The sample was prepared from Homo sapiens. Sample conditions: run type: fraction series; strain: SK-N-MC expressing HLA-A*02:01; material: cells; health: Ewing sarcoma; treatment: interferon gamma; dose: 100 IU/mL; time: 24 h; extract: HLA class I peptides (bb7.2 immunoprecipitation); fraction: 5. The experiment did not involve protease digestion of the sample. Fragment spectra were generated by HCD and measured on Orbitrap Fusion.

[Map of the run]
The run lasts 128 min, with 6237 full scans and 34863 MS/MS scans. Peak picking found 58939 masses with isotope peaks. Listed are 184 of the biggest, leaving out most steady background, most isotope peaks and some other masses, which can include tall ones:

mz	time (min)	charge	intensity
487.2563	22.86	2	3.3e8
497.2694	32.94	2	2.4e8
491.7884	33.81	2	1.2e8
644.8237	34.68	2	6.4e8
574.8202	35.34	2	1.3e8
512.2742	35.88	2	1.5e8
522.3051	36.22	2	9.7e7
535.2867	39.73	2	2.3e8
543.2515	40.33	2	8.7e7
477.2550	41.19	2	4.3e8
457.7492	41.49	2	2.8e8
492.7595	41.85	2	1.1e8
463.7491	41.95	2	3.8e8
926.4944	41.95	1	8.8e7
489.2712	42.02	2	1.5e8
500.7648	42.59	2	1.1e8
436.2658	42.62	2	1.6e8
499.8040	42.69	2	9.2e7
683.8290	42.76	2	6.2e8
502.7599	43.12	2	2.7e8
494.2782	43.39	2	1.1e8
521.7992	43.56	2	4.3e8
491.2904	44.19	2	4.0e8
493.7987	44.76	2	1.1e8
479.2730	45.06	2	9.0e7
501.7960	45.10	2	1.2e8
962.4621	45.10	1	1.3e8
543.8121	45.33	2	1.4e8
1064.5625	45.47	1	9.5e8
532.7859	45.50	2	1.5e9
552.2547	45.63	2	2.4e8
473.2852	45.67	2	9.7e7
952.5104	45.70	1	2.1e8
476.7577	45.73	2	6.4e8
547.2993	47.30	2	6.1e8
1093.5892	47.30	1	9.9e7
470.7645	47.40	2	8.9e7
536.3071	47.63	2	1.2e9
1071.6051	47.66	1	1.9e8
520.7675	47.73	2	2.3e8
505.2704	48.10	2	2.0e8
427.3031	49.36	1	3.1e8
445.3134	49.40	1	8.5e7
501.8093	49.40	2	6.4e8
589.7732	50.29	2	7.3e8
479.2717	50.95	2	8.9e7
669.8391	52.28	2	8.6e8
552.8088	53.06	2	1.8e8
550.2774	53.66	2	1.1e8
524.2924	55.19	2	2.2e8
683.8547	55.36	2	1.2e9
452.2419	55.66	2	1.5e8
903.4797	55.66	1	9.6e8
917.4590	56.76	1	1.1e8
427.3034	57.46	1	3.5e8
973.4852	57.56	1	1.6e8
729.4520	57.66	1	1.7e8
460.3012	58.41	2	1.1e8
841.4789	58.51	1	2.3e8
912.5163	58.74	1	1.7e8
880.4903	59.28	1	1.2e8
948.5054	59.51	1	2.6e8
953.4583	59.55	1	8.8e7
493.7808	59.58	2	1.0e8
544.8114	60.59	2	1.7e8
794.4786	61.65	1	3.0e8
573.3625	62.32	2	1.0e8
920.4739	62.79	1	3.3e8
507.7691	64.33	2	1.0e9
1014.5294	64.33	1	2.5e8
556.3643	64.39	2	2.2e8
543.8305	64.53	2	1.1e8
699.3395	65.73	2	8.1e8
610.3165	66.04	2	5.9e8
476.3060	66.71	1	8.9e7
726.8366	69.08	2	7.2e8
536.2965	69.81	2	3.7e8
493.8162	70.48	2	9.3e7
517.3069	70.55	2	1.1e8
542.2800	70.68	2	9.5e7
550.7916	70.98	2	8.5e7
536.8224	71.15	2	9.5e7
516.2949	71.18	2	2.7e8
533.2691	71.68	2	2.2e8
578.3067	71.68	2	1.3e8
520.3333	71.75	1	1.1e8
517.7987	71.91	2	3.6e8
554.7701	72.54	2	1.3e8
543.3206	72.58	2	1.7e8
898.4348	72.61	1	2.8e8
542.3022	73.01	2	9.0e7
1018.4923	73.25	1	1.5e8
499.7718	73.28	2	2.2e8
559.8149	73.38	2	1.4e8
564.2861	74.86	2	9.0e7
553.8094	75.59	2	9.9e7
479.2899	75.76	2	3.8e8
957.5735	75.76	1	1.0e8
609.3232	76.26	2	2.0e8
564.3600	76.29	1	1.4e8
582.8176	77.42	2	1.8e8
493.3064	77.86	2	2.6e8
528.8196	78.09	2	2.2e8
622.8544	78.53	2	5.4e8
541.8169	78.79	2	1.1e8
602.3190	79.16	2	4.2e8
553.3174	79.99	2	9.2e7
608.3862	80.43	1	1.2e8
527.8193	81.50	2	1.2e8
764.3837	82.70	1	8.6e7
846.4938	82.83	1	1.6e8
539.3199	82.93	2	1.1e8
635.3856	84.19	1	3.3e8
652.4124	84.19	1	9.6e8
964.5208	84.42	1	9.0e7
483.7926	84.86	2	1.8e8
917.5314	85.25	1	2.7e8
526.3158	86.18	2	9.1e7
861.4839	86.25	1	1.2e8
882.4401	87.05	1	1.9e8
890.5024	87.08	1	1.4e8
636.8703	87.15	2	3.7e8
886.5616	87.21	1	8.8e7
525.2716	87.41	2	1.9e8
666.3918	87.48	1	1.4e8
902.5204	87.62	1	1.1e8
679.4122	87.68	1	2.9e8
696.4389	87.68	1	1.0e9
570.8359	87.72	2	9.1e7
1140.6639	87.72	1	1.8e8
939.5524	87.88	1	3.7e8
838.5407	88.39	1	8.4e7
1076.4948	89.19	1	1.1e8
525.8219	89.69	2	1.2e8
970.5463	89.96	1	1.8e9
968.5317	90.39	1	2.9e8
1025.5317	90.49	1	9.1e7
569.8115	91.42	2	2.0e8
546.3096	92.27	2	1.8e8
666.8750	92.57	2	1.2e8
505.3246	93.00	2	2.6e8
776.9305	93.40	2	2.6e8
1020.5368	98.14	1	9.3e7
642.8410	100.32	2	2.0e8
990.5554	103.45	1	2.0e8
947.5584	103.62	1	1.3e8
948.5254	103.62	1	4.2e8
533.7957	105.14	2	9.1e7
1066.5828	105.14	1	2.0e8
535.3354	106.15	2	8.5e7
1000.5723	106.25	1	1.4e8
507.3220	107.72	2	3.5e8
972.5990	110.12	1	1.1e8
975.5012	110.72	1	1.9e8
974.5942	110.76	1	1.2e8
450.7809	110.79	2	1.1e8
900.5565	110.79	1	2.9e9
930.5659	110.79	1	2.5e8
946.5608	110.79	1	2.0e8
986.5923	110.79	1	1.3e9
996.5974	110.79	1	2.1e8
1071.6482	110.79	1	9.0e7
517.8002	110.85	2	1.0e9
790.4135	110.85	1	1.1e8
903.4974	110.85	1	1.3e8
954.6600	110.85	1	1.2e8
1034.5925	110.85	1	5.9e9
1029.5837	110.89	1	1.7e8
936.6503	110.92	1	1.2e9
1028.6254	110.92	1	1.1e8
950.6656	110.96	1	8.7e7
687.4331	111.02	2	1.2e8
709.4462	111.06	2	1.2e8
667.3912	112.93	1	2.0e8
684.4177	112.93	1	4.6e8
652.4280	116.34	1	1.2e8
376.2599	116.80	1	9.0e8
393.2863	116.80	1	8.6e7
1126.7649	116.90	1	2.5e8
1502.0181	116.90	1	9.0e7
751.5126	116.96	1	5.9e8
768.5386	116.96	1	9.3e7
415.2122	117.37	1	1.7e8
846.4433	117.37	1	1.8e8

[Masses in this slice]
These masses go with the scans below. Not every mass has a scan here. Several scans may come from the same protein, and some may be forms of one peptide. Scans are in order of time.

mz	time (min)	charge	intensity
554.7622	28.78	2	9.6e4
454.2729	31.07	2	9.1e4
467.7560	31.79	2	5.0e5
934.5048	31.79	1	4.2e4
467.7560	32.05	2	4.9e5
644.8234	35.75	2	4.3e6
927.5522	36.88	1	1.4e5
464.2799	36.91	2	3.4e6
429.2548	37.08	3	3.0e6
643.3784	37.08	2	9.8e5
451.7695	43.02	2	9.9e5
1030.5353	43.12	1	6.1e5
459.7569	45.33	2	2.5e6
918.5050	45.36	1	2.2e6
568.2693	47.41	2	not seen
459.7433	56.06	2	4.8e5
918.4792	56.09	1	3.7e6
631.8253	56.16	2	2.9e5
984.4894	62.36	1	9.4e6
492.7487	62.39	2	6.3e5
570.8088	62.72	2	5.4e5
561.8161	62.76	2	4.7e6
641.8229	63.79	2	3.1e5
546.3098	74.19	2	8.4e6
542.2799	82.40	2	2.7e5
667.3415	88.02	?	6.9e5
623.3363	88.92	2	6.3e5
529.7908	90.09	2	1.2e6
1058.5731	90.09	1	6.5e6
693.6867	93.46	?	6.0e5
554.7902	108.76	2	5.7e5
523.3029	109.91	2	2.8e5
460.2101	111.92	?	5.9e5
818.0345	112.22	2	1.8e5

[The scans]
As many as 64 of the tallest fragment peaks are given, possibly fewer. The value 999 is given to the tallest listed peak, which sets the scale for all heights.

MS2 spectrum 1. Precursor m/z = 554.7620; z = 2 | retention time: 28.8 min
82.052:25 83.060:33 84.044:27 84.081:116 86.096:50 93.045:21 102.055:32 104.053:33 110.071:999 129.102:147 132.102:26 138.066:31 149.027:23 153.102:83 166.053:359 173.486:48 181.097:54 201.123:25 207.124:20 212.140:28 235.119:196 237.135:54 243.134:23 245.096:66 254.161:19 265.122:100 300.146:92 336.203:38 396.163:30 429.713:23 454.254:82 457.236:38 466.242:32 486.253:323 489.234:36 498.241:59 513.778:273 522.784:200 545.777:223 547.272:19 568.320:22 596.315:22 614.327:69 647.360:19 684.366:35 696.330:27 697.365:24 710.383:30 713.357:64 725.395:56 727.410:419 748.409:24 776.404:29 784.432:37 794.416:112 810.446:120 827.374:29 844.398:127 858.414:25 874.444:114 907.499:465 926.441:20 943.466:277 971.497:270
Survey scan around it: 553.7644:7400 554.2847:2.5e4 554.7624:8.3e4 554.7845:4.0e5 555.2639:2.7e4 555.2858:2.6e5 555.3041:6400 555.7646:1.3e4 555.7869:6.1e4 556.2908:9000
Peak assignments: 166.053 [y1+ +M[+15.9949]], 265.122 [y2+ +V], 396.163 [y3+ +M], 713.357 [b6+], 844.398 [b7+ +M], 943.466 [b8+ +V], 102.055 [y1-CH4SO+], 201.123 [y2-CH4SO+], 696.330 [b6-NH3+], 827.374 [b7-NH3+], 926.441 [b8-NH3+], 84.044 [immonium Q-NH3], 84.081 [immonium K-NH3], 86.096 [immonium L/I], 104.053 [immonium M]
Leading candidate: KLDNNQMVM[+15.9949] 0.70
From: Telomere-associated protein RIF1 (RIF1, Q5UIP0), if the peptide is right

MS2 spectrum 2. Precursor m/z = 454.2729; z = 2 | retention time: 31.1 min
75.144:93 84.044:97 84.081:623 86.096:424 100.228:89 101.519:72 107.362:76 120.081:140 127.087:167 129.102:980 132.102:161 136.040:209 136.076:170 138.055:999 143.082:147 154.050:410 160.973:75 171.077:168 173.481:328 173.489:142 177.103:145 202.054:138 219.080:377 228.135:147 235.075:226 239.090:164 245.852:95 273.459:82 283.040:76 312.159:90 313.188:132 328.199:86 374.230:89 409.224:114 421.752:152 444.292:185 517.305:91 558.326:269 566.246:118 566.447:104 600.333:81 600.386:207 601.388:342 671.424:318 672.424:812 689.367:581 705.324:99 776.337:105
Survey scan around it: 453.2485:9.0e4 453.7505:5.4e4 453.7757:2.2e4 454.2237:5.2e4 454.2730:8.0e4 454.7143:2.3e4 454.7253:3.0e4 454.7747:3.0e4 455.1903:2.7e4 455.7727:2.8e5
Peak assignments: none made
Leading candidate: unassigned

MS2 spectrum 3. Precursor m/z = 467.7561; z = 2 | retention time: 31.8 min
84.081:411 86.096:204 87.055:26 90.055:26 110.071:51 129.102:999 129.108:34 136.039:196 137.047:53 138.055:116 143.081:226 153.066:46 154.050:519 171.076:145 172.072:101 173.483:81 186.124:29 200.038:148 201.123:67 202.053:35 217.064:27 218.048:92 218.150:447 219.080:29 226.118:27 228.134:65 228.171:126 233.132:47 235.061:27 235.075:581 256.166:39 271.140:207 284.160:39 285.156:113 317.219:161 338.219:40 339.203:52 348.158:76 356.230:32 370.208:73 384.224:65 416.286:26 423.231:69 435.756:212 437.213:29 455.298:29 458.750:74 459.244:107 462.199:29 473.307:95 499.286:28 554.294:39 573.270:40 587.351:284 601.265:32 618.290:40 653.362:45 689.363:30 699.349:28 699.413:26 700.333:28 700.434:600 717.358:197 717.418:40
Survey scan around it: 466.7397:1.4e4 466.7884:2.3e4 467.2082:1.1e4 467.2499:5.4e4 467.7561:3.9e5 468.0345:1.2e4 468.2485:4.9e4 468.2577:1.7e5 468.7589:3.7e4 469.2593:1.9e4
Peak assignments: 90.055 [y1+ +A], 218.150 [y2+ +K], 317.219 [y3+ +V], 416.286 [y4+ +V], 473.307 [y5+ +G], 587.351 [y6+ +N], 700.434 [y7+ +I], 235.075 [b2+ +SM[+15.9949]], 348.158 [b3+ +I], 462.199 [b4+ +N], 618.290 [b6+ +GV], 717.358 [b7+ +V], 423.231 [b8++ +K], 201.123 [y2-NH3+], 171.076 [b2-CH4SO+], 217.064 [b2-H2O+], 284.160 [b3-CH4SO+], 554.294 [b6-CH4SO+], 601.265 [b6-NH3+], 653.362 [b7-CH4SO+], 699.349 [b7-H2O+], 700.333 [b7-NH3+], 689.363 [a7+], 435.756 [precursor-CH4SO++], 458.750 [precursor-H2O++], 459.244 [precursor-NH3++], 256.166 [internal GVV], 271.140 [internal NGV], 285.156 [internal ING], 370.208 [internal NGVV], 384.224 [internal INGV], 84.081 [immonium K-NH3], 86.096 [immonium L/I], 87.055 [immonium N]
Leading candidate: SM[+15.9949]INGVVKA 0.99
From: Sterile alpha motif domain-containing protein 9-like (SAMD9L, Q8IVG5)

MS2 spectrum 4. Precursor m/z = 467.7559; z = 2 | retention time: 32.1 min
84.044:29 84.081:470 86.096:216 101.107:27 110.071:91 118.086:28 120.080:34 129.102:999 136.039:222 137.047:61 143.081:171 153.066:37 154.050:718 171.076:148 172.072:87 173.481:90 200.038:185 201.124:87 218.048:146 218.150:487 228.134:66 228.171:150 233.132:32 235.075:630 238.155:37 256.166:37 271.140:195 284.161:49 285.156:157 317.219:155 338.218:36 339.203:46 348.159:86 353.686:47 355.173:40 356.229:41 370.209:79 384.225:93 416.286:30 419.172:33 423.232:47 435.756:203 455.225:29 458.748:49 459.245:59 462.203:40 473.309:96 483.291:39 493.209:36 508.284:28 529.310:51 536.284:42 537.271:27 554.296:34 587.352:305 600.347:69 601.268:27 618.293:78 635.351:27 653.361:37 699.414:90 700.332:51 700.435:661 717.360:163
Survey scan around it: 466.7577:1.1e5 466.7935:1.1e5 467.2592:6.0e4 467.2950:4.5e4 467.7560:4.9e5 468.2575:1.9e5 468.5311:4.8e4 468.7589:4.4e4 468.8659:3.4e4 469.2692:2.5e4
The same precursor as scan 3 and at about the same time. The peaks in common include scan 3's b7+, b8++, y2+, y3+, y4+, y5+, y6+ and y7+.
Peak assignments: 218.150 [y2+ +KA], 317.219 [y3+ +V], 416.286 [y4+ +V], 473.309 [y5+ +G], 587.352 [y6+ +N], 700.435 [y7+ +I], 235.075 [b2+ +SM[+15.9949]], 348.159 [b3+ +I], 462.203 [b4+ +N], 618.293 [b6+ +GV], 717.360 [b7+ +V], 423.232 [b8++ +K], 201.124 [y2-NH3+], 171.076 [b2-CH4SO+], 284.161 [b3-CH4SO+], 455.225 [b5-CH4SO+], 554.296 [b6-CH4SO+], 601.268 [b6-NH3+], 653.361 [b7-CH4SO+], 700.332 [b7-NH3+], 435.756 [precursor-CH4SO++], 458.748 [precursor-H2O++], 459.245 [precursor-NH3++], 256.166 [internal GVV], 271.140 [internal NGV], 285.156 [internal ING], 370.209 [internal NGVV], 384.225 [internal INGV], 84.081 [immonium K-NH3], 86.096 [immonium L/I], 101.107 [immonium K]
Leading candidate: SM[+15.9949]INGVVKA 0.99
From: Sterile alpha motif domain-containing protein 9-like (SAMD9L, Q8IVG5)

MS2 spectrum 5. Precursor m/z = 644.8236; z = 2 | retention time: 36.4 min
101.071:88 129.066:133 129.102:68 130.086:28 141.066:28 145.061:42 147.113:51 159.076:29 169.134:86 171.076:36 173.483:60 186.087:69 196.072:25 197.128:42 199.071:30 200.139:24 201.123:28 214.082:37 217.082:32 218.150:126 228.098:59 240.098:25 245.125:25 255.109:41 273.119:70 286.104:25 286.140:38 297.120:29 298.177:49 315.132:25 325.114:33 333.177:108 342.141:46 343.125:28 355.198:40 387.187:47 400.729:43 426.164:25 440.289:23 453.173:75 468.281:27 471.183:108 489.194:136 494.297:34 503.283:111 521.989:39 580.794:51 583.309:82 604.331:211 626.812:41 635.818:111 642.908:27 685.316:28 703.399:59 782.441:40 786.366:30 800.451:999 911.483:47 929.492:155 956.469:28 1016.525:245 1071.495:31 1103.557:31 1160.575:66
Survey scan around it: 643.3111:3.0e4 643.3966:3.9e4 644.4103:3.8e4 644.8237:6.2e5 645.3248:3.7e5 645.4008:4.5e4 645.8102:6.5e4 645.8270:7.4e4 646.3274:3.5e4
Peak assignments: none made
Leading candidate: unknown

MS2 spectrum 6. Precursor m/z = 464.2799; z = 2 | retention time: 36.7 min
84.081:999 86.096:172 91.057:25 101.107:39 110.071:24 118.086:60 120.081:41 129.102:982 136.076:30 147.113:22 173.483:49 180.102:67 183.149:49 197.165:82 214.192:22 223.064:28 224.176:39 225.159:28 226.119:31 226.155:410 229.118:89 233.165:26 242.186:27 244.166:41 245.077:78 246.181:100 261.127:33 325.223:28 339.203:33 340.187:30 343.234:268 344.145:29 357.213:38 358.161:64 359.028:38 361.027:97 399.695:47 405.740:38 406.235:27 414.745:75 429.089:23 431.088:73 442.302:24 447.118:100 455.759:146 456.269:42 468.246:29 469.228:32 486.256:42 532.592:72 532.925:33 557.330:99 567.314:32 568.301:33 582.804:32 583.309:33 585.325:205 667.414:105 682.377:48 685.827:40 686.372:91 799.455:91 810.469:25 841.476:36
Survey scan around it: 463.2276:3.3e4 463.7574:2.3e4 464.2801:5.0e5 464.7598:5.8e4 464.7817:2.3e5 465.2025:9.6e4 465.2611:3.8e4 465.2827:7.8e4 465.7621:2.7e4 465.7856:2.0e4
Peak assignments: 118.086 [y1+ +V], 246.181 [y2+ +K], 343.234 [y3+ +P], 442.302 [y4+ +V], 686.372 [y6+ +DE], 799.455 [y7+ +L], 242.186 [b2+ +KL], 357.213 [b3+ +D], 486.256 [b4+ +E], 585.325 [b5+ +V], 682.377 [b6+ +P], 810.469 [b7+ +K], 405.740 [b7++], 325.223 [y3-H2O+], 224.176 [b2-H2O+], 225.159 [b2-NH3+], 339.203 [b3-H2O+], 340.187 [b3-NH3+], 468.246 [b4-H2O+], 469.228 [b4-NH3+], 567.314 [b5-H2O+], 568.301 [b5-NH3+], 101.107 [a1+], 214.192 [a2+], 557.330 [a5+], 344.145 [internal DEV], 358.161 [internal LDE], 84.081 [immonium K-NH3], 86.096 [immonium L/I]
Leading candidate: KLDEVPKV 0.99
From: Telomere-associated protein RIF1 (RIF1, Q5UIP0)

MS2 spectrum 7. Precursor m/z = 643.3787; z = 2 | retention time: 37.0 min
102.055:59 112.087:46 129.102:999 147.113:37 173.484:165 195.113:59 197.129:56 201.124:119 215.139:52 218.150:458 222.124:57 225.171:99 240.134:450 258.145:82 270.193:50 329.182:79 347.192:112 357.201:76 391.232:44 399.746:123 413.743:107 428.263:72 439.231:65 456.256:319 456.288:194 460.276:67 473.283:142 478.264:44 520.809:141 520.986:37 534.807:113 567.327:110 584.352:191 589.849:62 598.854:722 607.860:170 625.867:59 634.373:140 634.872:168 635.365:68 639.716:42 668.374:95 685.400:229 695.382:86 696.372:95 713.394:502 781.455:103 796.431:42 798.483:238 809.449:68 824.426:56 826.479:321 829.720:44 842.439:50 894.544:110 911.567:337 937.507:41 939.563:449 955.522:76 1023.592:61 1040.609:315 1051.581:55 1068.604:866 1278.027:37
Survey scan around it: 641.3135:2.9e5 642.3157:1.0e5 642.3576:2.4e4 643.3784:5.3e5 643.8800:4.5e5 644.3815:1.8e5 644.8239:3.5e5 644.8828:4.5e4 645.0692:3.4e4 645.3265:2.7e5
Peak assignments: 218.150 [y2+ +KA], 347.192 [y3+ +E], 460.276 [y4+ +L], 270.193 [b2+ +RL], 456.256 [b4+ +GE], 584.352 [b5+ +K], 713.394 [b6+ +E], 357.201 [b6++], 826.479 [b7+ +I], 413.743 [b7++], 939.563 [b8+ +L], 1068.604 [b9+ +E], 534.807 [b9++], 598.854 [b10++ +K], 201.124 [y2-NH3+], 329.182 [y3-H2O+], 439.231 [b4-NH3+], 567.327 [b5-NH3+], 695.382 [b6-H2O+], 696.372 [b6-NH3+], 809.449 [b7-NH3+], 1051.581 [b9-NH3+], 589.849 [b10-H2O++], 428.263 [a4+], 685.400 [a6+], 798.483 [a7+], 911.567 [a8+], 1040.609 [a9+], 634.373 [precursor-H2O++], 240.134 [internal EK-H2O], 258.145 [internal EK], 102.055 [immonium E], 112.087 [immonium R-NH3], 634.872 [precursor-H2O++ M+1]
Leading candidate: RLGEKEILEKA 0.99
From: Actin-histidine N-methyltransferase (SETD3, Q86TU7)

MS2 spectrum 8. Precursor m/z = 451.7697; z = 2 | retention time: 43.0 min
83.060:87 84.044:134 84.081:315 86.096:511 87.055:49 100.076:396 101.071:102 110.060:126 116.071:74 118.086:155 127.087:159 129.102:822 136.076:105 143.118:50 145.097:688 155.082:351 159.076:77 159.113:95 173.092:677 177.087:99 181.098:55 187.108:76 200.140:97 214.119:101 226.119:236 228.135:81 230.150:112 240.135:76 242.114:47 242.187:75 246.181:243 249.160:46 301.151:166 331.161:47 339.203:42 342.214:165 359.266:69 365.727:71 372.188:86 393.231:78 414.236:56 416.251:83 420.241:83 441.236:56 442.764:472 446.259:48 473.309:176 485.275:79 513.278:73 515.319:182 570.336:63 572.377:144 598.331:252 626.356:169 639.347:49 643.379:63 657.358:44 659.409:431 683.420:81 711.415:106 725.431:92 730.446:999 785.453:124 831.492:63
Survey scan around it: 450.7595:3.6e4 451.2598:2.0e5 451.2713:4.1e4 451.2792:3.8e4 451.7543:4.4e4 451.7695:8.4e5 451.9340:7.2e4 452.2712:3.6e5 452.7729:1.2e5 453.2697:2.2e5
Peak assignments: 118.086 [y1+ +V], 246.181 [y2+ +K], 359.266 [y3+ +L], 473.309 [y4+ +N], 572.377 [y5+ +V], 659.409 [y6+ +S], 730.446 [y7+ +A], 365.727 [y7++], 831.492 [y8+ +T], 416.251 [y8++], 173.092 [b2+ +AT], 331.161 [b4+ +AS], 657.358 [b7+ +VNL], 785.453 [b8+ +K], 393.231 [b8++], 100.076 [y1-H2O+], 155.082 [b2-H2O+], 226.119 [b3-H2O+], 639.347 [b7-H2O+], 145.097 [a2+], 442.764 [precursor-H2O++], 159.076 [internal AS], 159.113 [internal SV-CO], 187.108 [internal SV], 200.140 [internal NL-CO], 214.119 [internal VN], 228.135 [internal NL], 242.187 [internal LK], 301.151 [internal SVN], 372.188 [internal ASVN], 414.236 [internal SVNL], 84.081 [immonium K-NH3], 86.096 [immonium L/I], 87.055 [immonium N]
Leading candidate: ATASVNLKV 0.99
From: PC4 and SFRS1-interacting protein (PSIP1, O75475)

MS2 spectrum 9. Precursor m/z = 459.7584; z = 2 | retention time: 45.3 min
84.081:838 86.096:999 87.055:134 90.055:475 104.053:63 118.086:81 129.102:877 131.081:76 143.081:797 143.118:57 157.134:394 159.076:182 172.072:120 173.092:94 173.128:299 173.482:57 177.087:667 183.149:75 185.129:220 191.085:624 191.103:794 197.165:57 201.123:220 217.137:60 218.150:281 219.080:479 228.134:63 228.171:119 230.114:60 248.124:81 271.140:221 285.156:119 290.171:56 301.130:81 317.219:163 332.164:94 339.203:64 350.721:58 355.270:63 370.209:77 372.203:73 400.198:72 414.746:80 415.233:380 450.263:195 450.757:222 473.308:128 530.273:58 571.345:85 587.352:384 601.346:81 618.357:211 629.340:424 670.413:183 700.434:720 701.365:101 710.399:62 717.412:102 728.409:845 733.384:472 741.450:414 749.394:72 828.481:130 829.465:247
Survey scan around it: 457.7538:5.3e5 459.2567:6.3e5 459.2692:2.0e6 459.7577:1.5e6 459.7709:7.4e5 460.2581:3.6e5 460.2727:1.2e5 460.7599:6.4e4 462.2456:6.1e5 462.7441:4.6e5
Relative to scan 4, this peptide measures about 16.00 Da lighter. The peaks in common include scan 4's y2+, y3+, y5+, y6+ and y7+. Shifted by that mass, divided by the ion's charge: scan 4's b2+ to 219.080, b3+ to 332.164, b7+ to 701.365, b8++ to 415.233.
Peak assignments: 90.055 [y1+ +A], 218.150 [y2+ +K], 317.219 [y3+ +V], 473.308 [y5+ +GV], 587.352 [y6+ +N], 700.434 [y7+ +I], 350.721 [y7++], 219.080 [b2+ +SM], 332.164 [b3+ +I], 701.365 [b7+], 829.465 [b8+ +K], 415.233 [b8++], 201.123 [y2-NH3+], 191.085 [a2+], 450.757 [precursor-H2O++], 271.140 [internal NGV], 285.156 [internal ING], 370.209 [internal NGVV], 84.081 [immonium K-NH3], 86.096 [immonium L/I], 87.055 [immonium N], 104.053 [immonium M]
Leading candidate: SMINGVVKA 0.99
From: Sterile alpha motif domain-containing protein 9-like (SAMD9L, Q8IVG5)
Looks chimeric with: KLLESVASA (2+), giving 177.087 [y2+], 248.124 [y3+], 355.270 [b3+], 571.345 [b5+], 670.413 [b6+], 741.450 [b7+], 828.481 [b8+]

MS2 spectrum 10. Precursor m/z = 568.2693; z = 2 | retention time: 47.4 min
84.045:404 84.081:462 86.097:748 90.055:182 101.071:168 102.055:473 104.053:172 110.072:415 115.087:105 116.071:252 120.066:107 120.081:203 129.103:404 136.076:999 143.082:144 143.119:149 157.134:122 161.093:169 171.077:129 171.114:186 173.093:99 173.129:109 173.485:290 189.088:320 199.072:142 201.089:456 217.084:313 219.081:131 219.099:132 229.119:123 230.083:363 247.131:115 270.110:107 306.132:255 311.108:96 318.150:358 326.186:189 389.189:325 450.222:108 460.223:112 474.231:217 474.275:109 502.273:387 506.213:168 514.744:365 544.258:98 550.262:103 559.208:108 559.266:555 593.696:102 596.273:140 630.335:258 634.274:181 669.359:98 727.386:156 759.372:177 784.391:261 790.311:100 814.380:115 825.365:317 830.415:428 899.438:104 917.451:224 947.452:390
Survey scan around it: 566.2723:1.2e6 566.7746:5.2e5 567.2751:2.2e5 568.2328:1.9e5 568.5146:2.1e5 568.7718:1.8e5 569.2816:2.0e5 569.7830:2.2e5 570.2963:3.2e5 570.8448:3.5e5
Peak assignments: 90.055 [y1+ +A], 219.099 [y2+ +E], 306.132 [y3+ +S], 506.213 [y5+ +EA], 634.274 [y6+ +Q], 171.114 [b2+ +AV], 318.150 [b3+ +M[+15.9949]], 389.189 [b4+ +A], 502.273 [b5+ +L], 630.335 [b6+ +Q], 759.372 [b7+ +E], 830.415 [b8+ +A], 917.451 [b9+ +S], 201.089 [y2-H2O+], 899.438 [b9-H2O+], 143.119 [a2+], 474.275 [a5+], 559.266 [precursor-H2O++], 460.223 [internal M[+15.9949]ALQ], 84.045 [immonium E-H2O], 86.097 [immonium L/I], 101.071 [immonium Q], 102.055 [immonium E], 104.053 [immonium M]
Leading candidate: AVM[+15.9949]ALQEASEA 0.99
From: Histone H3.2 (H3C15, Q71DI3)

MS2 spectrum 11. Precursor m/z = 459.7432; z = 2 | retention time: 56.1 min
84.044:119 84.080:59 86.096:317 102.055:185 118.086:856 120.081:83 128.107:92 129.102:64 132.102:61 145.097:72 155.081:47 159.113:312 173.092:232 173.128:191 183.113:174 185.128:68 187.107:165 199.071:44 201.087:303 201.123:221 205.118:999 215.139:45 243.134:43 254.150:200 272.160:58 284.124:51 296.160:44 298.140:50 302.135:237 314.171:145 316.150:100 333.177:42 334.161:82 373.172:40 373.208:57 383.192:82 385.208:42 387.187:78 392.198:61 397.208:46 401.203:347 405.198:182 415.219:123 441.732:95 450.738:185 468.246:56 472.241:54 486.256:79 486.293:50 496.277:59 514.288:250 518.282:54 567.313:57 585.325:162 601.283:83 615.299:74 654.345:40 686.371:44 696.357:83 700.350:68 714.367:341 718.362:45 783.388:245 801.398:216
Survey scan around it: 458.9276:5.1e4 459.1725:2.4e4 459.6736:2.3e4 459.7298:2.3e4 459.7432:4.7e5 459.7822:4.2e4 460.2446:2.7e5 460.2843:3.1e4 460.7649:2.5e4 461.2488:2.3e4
Peak assignments: 118.086 [y1+ +V], 205.118 [y2+ +S], 334.161 [y3+ +E], 405.198 [y4+ +A], 518.282 [y5+ +I], 718.362 [y7+ +AE], 201.123 [b2+ +VT], 272.160 [b3+ +A], 401.203 [b4+ +E], 514.288 [b5+ +I], 585.325 [b6+ +A], 714.367 [b7+ +E], 801.398 [b8+ +S], 187.107 [y2-H2O+], 316.150 [y3-H2O+], 387.187 [y4-H2O+], 700.350 [y7-H2O+], 183.113 [b2-H2O+], 254.150 [b3-H2O+], 383.192 [b4-H2O+], 496.277 [b5-H2O+], 567.313 [b6-H2O+], 696.357 [b7-H2O+], 783.388 [b8-H2O+], 173.128 [a2+], 373.208 [a4+], 486.293 [a5+], 686.371 [a7+], 450.738 [precursor-H2O++], 145.097 [internal TA-CO], 155.081 [internal TA-H2O], 173.092 [internal TA], 185.128 [internal IA], 201.087 [internal AE], 215.139 [internal EI-CO], 243.134 [internal EI], 284.124 [internal TAE-H2O], 296.160 [internal AEI-H2O], 302.135 [internal TAE], 314.171 [internal AEI], 385.208 [internal AEIA], 415.219 [internal TAEI], 84.044 [immonium E-H2O], 86.096 [immonium L/I], 102.055 [immonium E]
Leading candidate: VTAEIAESV 0.99
From: Alpha- and gamma-adaptin-binding protein p34 (AAGAB, Q6PD74)

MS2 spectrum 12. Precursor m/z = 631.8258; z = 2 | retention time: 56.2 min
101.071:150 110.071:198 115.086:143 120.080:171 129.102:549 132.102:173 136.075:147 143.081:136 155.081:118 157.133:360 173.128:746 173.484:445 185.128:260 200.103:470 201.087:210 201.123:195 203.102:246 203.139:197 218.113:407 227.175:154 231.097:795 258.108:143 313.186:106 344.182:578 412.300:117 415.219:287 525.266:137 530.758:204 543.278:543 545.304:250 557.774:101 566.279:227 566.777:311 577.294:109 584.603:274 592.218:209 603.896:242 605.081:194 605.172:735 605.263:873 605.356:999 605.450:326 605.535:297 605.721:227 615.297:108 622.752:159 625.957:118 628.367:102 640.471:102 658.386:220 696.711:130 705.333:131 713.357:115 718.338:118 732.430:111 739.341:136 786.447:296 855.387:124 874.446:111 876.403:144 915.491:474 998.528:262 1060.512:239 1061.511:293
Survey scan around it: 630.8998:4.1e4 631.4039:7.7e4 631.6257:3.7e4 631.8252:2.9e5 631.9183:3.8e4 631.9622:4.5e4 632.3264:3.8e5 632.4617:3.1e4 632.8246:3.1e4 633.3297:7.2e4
Peak assignments: 132.102 [y1+ +L], 203.139 [y2+ +A], 545.304 [y5+ +RGE], 658.386 [y6+ +L], 786.447 [y7+ +Q], 915.491 [y8+ +E], 201.123 [b2+ +SL], 605.263 [b5+ +M[+15.9949]EQ], 718.338 [b6+ +L], 874.446 [b7+ +R], 1060.512 [b9+ +GE], 530.758 [b9++], 566.279 [b10++ +A], 185.128 [y2-H2O+], 998.528 [y9-CH4SO+], 173.128 [a2+], 258.108 [internal GEA], 101.071 [immonium Q], 566.777 [b10++ M+1], 1061.511 [b9+ M+1]
Leading candidate: SLM[+15.9949]EQLRGEAL 0.99
From: Glutamine--tRNA ligase (QARS1, P47897)

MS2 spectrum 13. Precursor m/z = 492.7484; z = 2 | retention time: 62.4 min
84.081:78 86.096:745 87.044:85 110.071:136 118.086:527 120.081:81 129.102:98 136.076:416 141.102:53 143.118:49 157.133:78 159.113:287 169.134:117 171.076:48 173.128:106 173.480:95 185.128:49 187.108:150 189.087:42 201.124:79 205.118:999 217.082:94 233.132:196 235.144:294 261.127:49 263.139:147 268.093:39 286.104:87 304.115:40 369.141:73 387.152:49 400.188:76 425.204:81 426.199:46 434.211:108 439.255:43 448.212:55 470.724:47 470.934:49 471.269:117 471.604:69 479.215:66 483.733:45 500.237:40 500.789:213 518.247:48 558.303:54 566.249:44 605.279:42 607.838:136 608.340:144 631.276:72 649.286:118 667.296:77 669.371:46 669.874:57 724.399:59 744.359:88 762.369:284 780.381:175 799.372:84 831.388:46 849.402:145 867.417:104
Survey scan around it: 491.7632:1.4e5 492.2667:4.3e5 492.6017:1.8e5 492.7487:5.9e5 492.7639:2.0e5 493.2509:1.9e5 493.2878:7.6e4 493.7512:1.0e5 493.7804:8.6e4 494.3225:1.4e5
Peak assignments: 118.086 [y1+ +V], 205.118 [y2+ +S], 263.139 [b2+ +YV], 479.215 [b4+ +TD], 566.249 [b5+ +S], 667.296 [b6+ +T], 780.381 [b7+ +I], 867.417 [b8+ +S], 187.108 [y2-H2O+], 649.286 [b6-H2O+], 762.369 [b7-H2O+], 849.402 [b8-H2O+], 235.144 [a2+], 171.076 [internal ST-H2O], 173.128 [internal VT-CO], 189.087 [internal ST], 201.124 [internal VT], 217.082 [internal TD], 286.104 [internal TDS-H2O], 304.115 [internal TDS], 86.096 [immonium L/I], 136.076 [immonium Y]
Leading candidate: YVTDSTISV 0.99
From: Sterile alpha motif domain-containing protein 9-like (SAMD9L, Q8IVG5)

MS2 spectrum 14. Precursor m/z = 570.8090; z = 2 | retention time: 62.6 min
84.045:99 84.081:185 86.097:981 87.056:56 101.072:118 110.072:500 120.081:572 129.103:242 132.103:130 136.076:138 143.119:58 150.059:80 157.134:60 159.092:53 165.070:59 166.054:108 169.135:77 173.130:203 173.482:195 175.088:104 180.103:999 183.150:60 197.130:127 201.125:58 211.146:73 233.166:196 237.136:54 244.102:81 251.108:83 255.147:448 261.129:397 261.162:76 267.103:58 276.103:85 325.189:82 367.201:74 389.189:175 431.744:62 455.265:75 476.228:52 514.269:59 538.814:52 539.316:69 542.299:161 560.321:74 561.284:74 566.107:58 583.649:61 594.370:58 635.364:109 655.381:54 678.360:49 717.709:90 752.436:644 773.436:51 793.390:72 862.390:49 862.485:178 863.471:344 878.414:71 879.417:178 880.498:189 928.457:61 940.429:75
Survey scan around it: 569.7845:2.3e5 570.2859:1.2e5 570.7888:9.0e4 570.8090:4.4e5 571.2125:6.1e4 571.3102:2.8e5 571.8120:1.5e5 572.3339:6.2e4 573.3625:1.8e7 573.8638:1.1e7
Peak assignments: 255.147 [y2+ +HV], 455.265 [y4+ +SI], 542.299 [y5+ +S], 655.381 [y6+ +L], 752.436 [y7+ +P], 880.498 [y8+ +Q], 514.269 [y9++ +M[+15.9949]], 261.129 [b2+ +LM[+15.9949]], 389.189 [b3+ +Q], 237.136 [y2-H2O+], 862.485 [y8-H2O+], 863.471 [y8-NH3+], 431.744 [y8-H2O++], 197.130 [b2-CH4SO+], 325.189 [b3-CH4SO+], 538.814 [precursor-CH4SO++], 173.130 [internal LS-CO], 183.150 [internal PL-CO], 201.125 [internal LS], 211.146 [internal PL], 276.103 [internal M[+15.9949]Q], 84.045 [immonium Q-NH3], 86.097 [immonium L/I], 101.072 [immonium Q], 110.072 [immonium H], 539.316 [precursor-CH4SO++ M+1]
Leading candidate: LM[+15.9949]QPLSSIHV 0.99
From: Telomere-associated protein RIF1 (RIF1, Q5UIP0)

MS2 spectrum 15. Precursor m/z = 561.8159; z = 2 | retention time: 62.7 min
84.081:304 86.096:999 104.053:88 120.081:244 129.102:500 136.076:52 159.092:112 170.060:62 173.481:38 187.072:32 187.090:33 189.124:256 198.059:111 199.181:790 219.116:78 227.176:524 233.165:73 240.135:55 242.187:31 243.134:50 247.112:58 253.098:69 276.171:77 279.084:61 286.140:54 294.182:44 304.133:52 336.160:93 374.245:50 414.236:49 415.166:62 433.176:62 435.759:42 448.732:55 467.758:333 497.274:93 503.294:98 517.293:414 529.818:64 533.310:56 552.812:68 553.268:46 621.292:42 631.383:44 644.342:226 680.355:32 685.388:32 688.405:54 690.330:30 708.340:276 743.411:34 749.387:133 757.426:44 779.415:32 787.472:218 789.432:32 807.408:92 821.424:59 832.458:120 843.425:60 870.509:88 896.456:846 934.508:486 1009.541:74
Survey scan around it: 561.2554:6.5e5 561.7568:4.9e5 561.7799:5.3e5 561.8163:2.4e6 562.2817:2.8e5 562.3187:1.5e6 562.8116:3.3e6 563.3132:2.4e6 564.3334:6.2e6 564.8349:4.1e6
Peak assignments: 189.124 [y2+ +VA], 336.160 [y3+ +M[+15.9949]], 621.292 [y6+ +EGV], 749.387 [y7+ +K], 896.456 [y8+ +F], 448.732 [y8++], 1009.541 [y9+ +L], 227.176 [b2+ +LL], 374.245 [b3+ +F], 631.383 [b5+ +KE], 688.405 [b6+ +G], 787.472 [b7+ +V], 934.508 [b8+ +M[+15.9949]], 467.758 [b8++], 517.293 [b9++ +V], 685.388 [y7-CH4SO+], 832.458 [y8-CH4SO+], 870.509 [b8-CH4SO+], 199.181 [a2+], 529.818 [precursor-CH4SO++], 552.812 [precursor-H2O++], 187.072 [internal EG], 219.116 [internal VM[+15.9949]-CO], 247.112 [internal VM[+15.9949]], 276.171 [internal FK], 286.140 [internal EGV], 304.133 [internal GVM[+15.9949]], 414.236 [internal KEGV], 433.176 [internal EGVM[+15.9949]], 84.081 [immonium K-NH3], 86.096 [immonium L/I], 104.053 [immonium M], 120.081 [immonium F]
Leading candidate: LLFKEGVM[+15.9949]VA 0.99
From: Putative ribosomal protein eS10-like (RPS10P5, Q9NQ39) (or a close relative)

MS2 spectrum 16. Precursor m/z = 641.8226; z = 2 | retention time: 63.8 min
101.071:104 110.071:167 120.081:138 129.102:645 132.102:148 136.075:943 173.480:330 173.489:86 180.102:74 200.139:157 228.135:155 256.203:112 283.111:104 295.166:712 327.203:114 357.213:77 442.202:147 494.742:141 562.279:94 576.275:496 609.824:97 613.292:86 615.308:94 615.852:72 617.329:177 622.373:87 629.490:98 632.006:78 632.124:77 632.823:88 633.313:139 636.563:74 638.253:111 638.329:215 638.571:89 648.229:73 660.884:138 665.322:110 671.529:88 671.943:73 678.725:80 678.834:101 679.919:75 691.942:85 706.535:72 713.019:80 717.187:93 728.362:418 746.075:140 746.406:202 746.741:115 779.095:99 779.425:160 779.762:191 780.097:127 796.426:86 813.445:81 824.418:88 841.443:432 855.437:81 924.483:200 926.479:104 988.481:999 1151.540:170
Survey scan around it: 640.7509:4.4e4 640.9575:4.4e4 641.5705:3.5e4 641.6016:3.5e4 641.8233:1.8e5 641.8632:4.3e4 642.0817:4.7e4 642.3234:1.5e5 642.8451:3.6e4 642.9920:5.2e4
Peak assignments: 132.102 [y1+ +L], 295.166 [y2+ +Y], 442.202 [y3+ +M[+15.9949]], 357.213 [b3+ +KID], 728.362 [b6+ +ENQ], 841.443 [b7+ +L], 988.481 [b8+ +M[+15.9949]], 494.742 [b8++], 1151.540 [b9+ +Y], 576.275 [b9++], 824.418 [b7-NH3+], 924.483 [b8-CH4SO+], 813.445 [a7+], 609.824 [precursor-CH4SO++], 632.823 [precursor-H2O++], 633.313 [precursor-NH3++], 101.071 [immonium Q], 136.075 [immonium Y]
Leading candidate: KIDENQLM[+15.9949]YL 0.99
From: Erbin (ERBIN, Q96RT1)

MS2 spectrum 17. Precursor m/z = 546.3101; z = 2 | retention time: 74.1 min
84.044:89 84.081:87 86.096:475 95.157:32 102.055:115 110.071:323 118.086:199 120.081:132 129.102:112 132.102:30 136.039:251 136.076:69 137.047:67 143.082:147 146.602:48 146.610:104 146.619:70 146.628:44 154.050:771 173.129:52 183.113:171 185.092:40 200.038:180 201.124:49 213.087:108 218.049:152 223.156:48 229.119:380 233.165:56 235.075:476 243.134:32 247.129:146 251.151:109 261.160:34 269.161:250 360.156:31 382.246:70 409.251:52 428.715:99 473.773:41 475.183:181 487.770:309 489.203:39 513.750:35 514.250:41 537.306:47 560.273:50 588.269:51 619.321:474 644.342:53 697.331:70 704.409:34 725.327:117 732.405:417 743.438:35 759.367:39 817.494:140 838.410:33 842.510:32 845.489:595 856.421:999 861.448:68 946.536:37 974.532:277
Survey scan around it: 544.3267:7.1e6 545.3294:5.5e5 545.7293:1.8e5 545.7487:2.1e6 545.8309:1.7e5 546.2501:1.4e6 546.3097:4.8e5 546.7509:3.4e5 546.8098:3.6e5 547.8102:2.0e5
Peak assignments: 118.086 [y1+ +V], 247.129 [y2+ +E], 261.160 [b2+ +FL], 619.321 [b5+ +RSD], 732.405 [b6+ +L], 845.489 [b7+ +I], 974.532 [b8+ +E], 487.770 [b8++], 229.119 [y2-H2O+], 233.165 [a2+], 704.409 [a6+], 817.494 [a7+], 946.536 [a8+], 537.306 [precursor-H2O++], 84.044 [immonium E-H2O], 86.096 [immonium L/I], 102.055 [immonium E], 120.081 [immonium F]
Leading candidate: FLRSDLIEV 0.99
From: Tyrosine-protein kinase BAZ1B (BAZ1B, Q9UIG0)
Looks chimeric with: SM[+15.9949]PDFDLHL (2+), giving 132.102 [y1+], 235.075 [b2+], 269.161 [y2+], 382.246 [y3+], 644.342 [y5+], 759.367 [y6+], 856.421 [y7+]

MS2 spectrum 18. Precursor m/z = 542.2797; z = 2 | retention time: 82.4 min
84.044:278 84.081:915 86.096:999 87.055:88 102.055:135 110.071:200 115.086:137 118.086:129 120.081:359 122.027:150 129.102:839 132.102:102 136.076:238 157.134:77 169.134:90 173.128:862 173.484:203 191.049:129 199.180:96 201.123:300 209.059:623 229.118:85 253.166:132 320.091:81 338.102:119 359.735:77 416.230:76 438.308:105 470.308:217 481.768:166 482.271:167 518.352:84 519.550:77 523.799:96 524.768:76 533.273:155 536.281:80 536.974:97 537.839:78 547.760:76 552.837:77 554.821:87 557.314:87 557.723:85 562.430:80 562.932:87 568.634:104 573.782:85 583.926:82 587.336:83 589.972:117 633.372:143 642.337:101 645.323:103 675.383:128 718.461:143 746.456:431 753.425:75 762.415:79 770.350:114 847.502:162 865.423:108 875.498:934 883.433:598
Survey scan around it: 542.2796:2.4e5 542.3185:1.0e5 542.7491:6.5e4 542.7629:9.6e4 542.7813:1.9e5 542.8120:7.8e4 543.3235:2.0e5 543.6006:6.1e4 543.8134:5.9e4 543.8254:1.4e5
Peak assignments: 122.027 [y1+ +C], 209.059 [y2+ +S], 338.102 [y3+ +E], 770.350 [y6+ +RYL], 883.433 [y7+ +L], 201.123 [b2+ +SI], 470.308 [b4+ +LR], 633.372 [b5+ +Y], 746.456 [b6+ +L], 875.498 [b7+ +E], 481.768 [b8++ +S], 191.049 [y2-H2O+], 320.091 [y3-H2O+], 865.423 [y7-H2O+], 173.128 [a2+], 718.461 [a6+], 847.502 [a7+], 533.273 [precursor-H2O++], 84.044 [immonium E-H2O], 86.096 [immonium L/I], 102.055 [immonium E], 136.076 [immonium Y], 482.271 [b8++ M+1]
Leading candidate: SILRYLESC 0.99
From: Period circadian protein homolog 1 (PER1, O15534)

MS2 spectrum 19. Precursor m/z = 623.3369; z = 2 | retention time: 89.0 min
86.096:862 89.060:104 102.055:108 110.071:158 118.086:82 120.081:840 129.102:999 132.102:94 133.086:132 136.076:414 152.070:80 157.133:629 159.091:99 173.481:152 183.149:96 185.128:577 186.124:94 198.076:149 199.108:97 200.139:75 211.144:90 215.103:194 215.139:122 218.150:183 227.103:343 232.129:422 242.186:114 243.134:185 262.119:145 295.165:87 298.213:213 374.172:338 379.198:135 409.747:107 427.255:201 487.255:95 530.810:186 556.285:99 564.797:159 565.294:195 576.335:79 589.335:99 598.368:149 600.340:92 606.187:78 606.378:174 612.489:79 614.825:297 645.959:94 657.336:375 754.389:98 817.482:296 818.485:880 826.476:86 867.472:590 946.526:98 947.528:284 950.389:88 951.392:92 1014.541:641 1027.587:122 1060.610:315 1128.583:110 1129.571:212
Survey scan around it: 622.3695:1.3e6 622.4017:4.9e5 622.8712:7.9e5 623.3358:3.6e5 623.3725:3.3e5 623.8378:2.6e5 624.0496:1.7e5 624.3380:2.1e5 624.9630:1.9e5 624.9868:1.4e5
Peak assignments: 118.086 [y1+ +V], 232.129 [y2+ +N], 379.198 [y3+ +F], 589.335 [y5+ +PL], 242.186 [b2+ +KI], 657.336 [b5+ +WND], 754.389 [b6+ +P], 867.472 [b7+ +L], 1014.541 [b8+ +F], 1128.583 [b9+ +N], 564.797 [b9++], 215.103 [y2-NH3+], 556.285 [b9-NH3++], 614.825 [precursor-NH3++], 86.096 [immonium L/I], 120.081 [immonium F], 159.091 [immonium W], 565.294 [b9++ M+1]
Leading candidate: KIWNDPLFNV 0.99
From: Run domain Beclin-1-interacting and cysteine-rich domain-containing protein (RUBCN, Q92622)
Looks chimeric with: ALLEPEFILKA (2+), giving 185.128 [b2+], 218.150 [y2+], 298.213 [b3+], 427.255 [b4+], 817.482 [y7+], 946.526 [y8+]

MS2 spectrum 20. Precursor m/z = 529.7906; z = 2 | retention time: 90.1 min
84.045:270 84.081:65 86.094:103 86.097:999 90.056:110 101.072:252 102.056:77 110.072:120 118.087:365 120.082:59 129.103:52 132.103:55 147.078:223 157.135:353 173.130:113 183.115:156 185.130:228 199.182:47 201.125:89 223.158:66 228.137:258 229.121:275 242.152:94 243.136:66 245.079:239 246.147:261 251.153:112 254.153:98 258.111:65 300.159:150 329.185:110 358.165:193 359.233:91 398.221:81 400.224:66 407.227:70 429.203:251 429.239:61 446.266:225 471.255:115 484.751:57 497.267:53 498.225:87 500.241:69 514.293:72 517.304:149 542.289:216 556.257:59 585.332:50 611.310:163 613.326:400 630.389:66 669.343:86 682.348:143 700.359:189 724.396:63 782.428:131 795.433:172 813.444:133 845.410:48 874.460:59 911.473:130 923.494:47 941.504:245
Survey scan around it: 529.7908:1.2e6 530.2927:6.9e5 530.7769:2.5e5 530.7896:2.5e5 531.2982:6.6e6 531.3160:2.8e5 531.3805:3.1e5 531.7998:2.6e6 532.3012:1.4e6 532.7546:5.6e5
Peak assignments: 118.087 [y1+ +V], 246.147 [y2+ +Q], 359.233 [y3+ +L], 446.266 [y4+ +S], 517.304 [y5+ +A], 630.389 [y6+ +L], 874.460 [y8+ +DE], 185.130 [b2+ +AL], 300.159 [b3+ +D], 429.203 [b4+ +E], 542.289 [b5+ +L], 613.326 [b6+ +A], 700.359 [b7+ +S], 813.444 [b8+ +L], 941.504 [b9+ +Q], 228.137 [y2-H2O+], 229.121 [y2-NH3+], 429.239 [y4-NH3+], 682.348 [b7-H2O+], 795.433 [b8-H2O+], 923.494 [b9-H2O+], 157.135 [a2+], 514.293 [a5+], 585.332 [a6+], 173.130 [internal SL-CO], 183.115 [internal SL-H2O], 201.125 [internal SL], 242.152 [internal LQ], 243.136 [internal EL], 245.079 [internal DE], 329.185 [internal SLQ], 358.165 [internal LDE], 400.224 [internal ASLQ], 84.045 [immonium E-H2O], 86.097 [immonium L/I], 101.072 [immonium Q], 102.056 [immonium E]
Leading candidate: ALDELASLQV 0.99
From: PC4 and SFRS1-interacting protein (PSIP1, O75475)

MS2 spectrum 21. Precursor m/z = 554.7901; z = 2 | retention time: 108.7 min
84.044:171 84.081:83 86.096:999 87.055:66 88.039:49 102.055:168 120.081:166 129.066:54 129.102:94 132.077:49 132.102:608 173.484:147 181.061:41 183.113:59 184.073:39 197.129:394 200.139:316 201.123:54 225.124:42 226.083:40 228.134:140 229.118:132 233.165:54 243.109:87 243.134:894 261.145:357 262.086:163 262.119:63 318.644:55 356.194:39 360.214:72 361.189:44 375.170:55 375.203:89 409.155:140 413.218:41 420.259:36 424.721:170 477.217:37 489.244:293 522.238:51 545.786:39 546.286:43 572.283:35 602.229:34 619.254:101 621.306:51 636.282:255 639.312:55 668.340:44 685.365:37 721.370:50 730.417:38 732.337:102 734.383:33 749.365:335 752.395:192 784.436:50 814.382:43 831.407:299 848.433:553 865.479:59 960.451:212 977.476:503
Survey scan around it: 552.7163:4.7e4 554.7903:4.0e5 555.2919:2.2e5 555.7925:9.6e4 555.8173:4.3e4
Peak assignments: 132.102 [y1+ +I], 261.145 [y2+ +E], 360.214 [y3+ +V], 734.383 [y6+ +NM[+15.9949]I], 228.134 [b2+ +NL], 375.203 [b3+ +F], 489.244 [b4+ +N], 636.282 [b5+ +M[+15.9949]], 749.365 [b6+ +I], 848.433 [b7+ +V], 977.476 [b8+ +E], 243.134 [y2-H2O+], 572.283 [b5-CH4SO+], 619.254 [b5-NH3+], 685.365 [b6-CH4SO+], 732.337 [b6-NH3+], 784.436 [b7-CH4SO+], 831.407 [b7-NH3+], 960.451 [b8-NH3+], 87.055 [a1+], 200.139 [a2+], 721.370 [a6+], 545.786 [precursor-H2O++], 201.123 [internal VE-CO], 229.118 [internal VE], 262.086 [internal NM[+15.9949]], 262.119 [internal FN], 375.170 [internal NM[+15.9949]I], 409.155 [internal FNM[+15.9949]], 522.238 [internal LFNM[+15.9949]], 84.044 [immonium E-H2O], 86.096 [immonium L/I], 102.055 [immonium E], 120.081 [immonium F], 546.286 [precursor-H2O++ M+1]
Leading candidate: NLFNM[+15.9949]IVEI 0.99
From: Inorganic pyrophosphatase 2, mitochondrial (PPA2, Q9H2U2)

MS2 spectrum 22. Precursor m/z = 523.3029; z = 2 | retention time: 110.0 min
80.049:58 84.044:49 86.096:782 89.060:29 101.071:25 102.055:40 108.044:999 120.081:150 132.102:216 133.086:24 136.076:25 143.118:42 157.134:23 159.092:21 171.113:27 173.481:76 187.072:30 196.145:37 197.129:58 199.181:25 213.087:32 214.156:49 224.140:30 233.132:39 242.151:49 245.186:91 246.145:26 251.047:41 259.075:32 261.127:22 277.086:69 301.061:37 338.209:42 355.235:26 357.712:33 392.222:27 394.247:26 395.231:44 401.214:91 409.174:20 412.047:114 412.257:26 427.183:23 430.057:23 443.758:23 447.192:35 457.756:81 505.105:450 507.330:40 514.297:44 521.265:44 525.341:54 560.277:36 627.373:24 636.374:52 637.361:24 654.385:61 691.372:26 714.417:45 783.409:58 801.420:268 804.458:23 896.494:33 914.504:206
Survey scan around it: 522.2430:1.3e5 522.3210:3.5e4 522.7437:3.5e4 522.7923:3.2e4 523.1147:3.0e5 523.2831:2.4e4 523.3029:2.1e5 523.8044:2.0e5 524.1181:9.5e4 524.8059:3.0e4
Peak assignments: 132.102 [y1+ +L], 245.186 [y2+ +L], 392.222 [y3+ +M[+15.9949]], 521.265 [y4+ +E], 691.372 [y6+ +GL], 804.458 [y7+ +L], 242.151 [b2+ +QL], 355.235 [b3+ +L], 412.257 [b4+ +G], 525.341 [b5+ +L], 654.385 [b6+ +E], 801.420 [b7+ +M[+15.9949]], 914.504 [b8+ +L], 627.373 [y6-CH4SO+], 224.140 [b2-H2O+], 338.209 [b3-NH3+], 394.247 [b4-H2O+], 395.231 [b4-NH3+], 507.330 [b5-H2O+], 636.374 [b6-H2O+], 637.361 [b6-NH3+], 783.409 [b7-H2O+], 896.494 [b8-H2O+], 101.071 [a1+], 214.156 [a2+], 514.297 [precursor-H2O++], 143.118 [internal LG-CO], 171.113 [internal LG], 233.132 [internal M[+15.9949]L-CO], 259.075 [internal EM[+15.9949]-H2O], 261.127 [internal M[+15.9949]L], 277.086 [internal EM[+15.9949]], 447.192 [internal GLEM[+15.9949]], 84.044 [immonium E-H2O], 86.096 [immonium L/I], 102.055 [immonium E]
Leading candidate: QLLGLEM[+15.9949]LL 0.99
From: Telomere-associated protein RIF1 (RIF1, Q5UIP0)

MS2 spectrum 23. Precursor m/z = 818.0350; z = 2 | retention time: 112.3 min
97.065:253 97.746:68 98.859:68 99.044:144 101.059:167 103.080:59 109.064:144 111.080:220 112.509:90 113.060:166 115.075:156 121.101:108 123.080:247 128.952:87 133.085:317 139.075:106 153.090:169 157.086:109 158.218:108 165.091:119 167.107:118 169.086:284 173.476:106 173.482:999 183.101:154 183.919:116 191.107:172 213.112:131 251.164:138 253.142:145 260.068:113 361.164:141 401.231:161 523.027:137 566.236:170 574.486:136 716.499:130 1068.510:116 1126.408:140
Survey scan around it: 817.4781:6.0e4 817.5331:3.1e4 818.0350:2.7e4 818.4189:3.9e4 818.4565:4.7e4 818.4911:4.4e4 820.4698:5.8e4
Peak assignments: none made
Leading candidate: none found

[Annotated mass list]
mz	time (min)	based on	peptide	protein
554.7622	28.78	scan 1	KLDNNQMVM[+15.9949] (uncertain)	RIF1, if the peptide is right
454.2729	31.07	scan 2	unlabelled	-
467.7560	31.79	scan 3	SM[+15.9949]INGVVKA	SAMD9L
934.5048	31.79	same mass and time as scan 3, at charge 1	SM[+15.9949]INGVVKA	SAMD9L
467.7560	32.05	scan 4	SM[+15.9949]INGVVKA	SAMD9L
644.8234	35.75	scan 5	unlabelled	-
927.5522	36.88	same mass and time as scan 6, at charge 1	KLDEVPKV	RIF1
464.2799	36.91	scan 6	KLDEVPKV	RIF1
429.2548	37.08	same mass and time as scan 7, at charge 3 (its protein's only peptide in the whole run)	RLGEKEILEKA	SETD3 (rests on one peptide)
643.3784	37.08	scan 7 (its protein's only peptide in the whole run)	RLGEKEILEKA	SETD3 (rests on one peptide)
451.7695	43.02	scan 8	ATASVNLKV	PSIP1
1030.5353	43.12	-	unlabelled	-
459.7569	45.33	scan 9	SMINGVVKA	SAMD9L
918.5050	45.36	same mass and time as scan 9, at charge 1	SMINGVVKA	SAMD9L
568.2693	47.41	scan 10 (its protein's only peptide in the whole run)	AVM[+15.9949]ALQEASEA	H3C15 (rests on one peptide)
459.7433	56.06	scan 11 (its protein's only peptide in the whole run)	VTAEIAESV	AAGAB (rests on one peptide)
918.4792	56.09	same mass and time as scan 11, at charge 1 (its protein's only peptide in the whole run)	VTAEIAESV	AAGAB (rests on one peptide)
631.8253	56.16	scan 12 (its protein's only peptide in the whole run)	SLM[+15.9949]EQLRGEAL	QARS1 (rests on one peptide)
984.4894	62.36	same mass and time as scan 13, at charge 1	YVTDSTISV	SAMD9L
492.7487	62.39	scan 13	YVTDSTISV	SAMD9L
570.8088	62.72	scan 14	LM[+15.9949]QPLSSIHV	RIF1
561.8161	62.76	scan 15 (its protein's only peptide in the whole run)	LLFKEGVM[+15.9949]VA	RPS10P5 (or a close relative) (rests on one peptide)
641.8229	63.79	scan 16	KIDENQLM[+15.9949]YL	ERBIN
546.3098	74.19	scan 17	FLRSDLIEV	BAZ1B
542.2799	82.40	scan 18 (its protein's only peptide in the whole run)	SILRYLESC	PER1 (rests on one peptide)
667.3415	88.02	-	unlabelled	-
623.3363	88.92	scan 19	KIWNDPLFNV	RUBCN
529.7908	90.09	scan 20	ALDELASLQV	PSIP1
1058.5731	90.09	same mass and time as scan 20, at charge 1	ALDELASLQV	PSIP1
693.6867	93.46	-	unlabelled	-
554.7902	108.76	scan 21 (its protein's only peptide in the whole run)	NLFNM[+15.9949]IVEI	PPA2 (rests on one peptide)
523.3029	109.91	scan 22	QLLGLEM[+15.9949]LL	RIF1
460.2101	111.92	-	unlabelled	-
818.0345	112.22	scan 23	unlabelled	-

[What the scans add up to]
- Scans 3, 4, 9 and 13: 2 peptides of Sterile alpha motif domain-containing protein 9-like (SAMD9L, Q8IVG5). These scans cover residues 450-458 and 931-939 of its 1584 residues.
- Scans 6, 14 and 22: 3 peptides of Telomere-associated protein RIF1 (RIF1, Q5UIP0). These scans cover residues 320-329, 428-436 and 870-877 of its 2472 residues. Scan 1 may belong here too.
- Scans 8 and 20: 2 peptides of PC4 and SFRS1-interacting protein (PSIP1, O75475). These scans cover residues 168-176 and 376-385 of its 530 residues.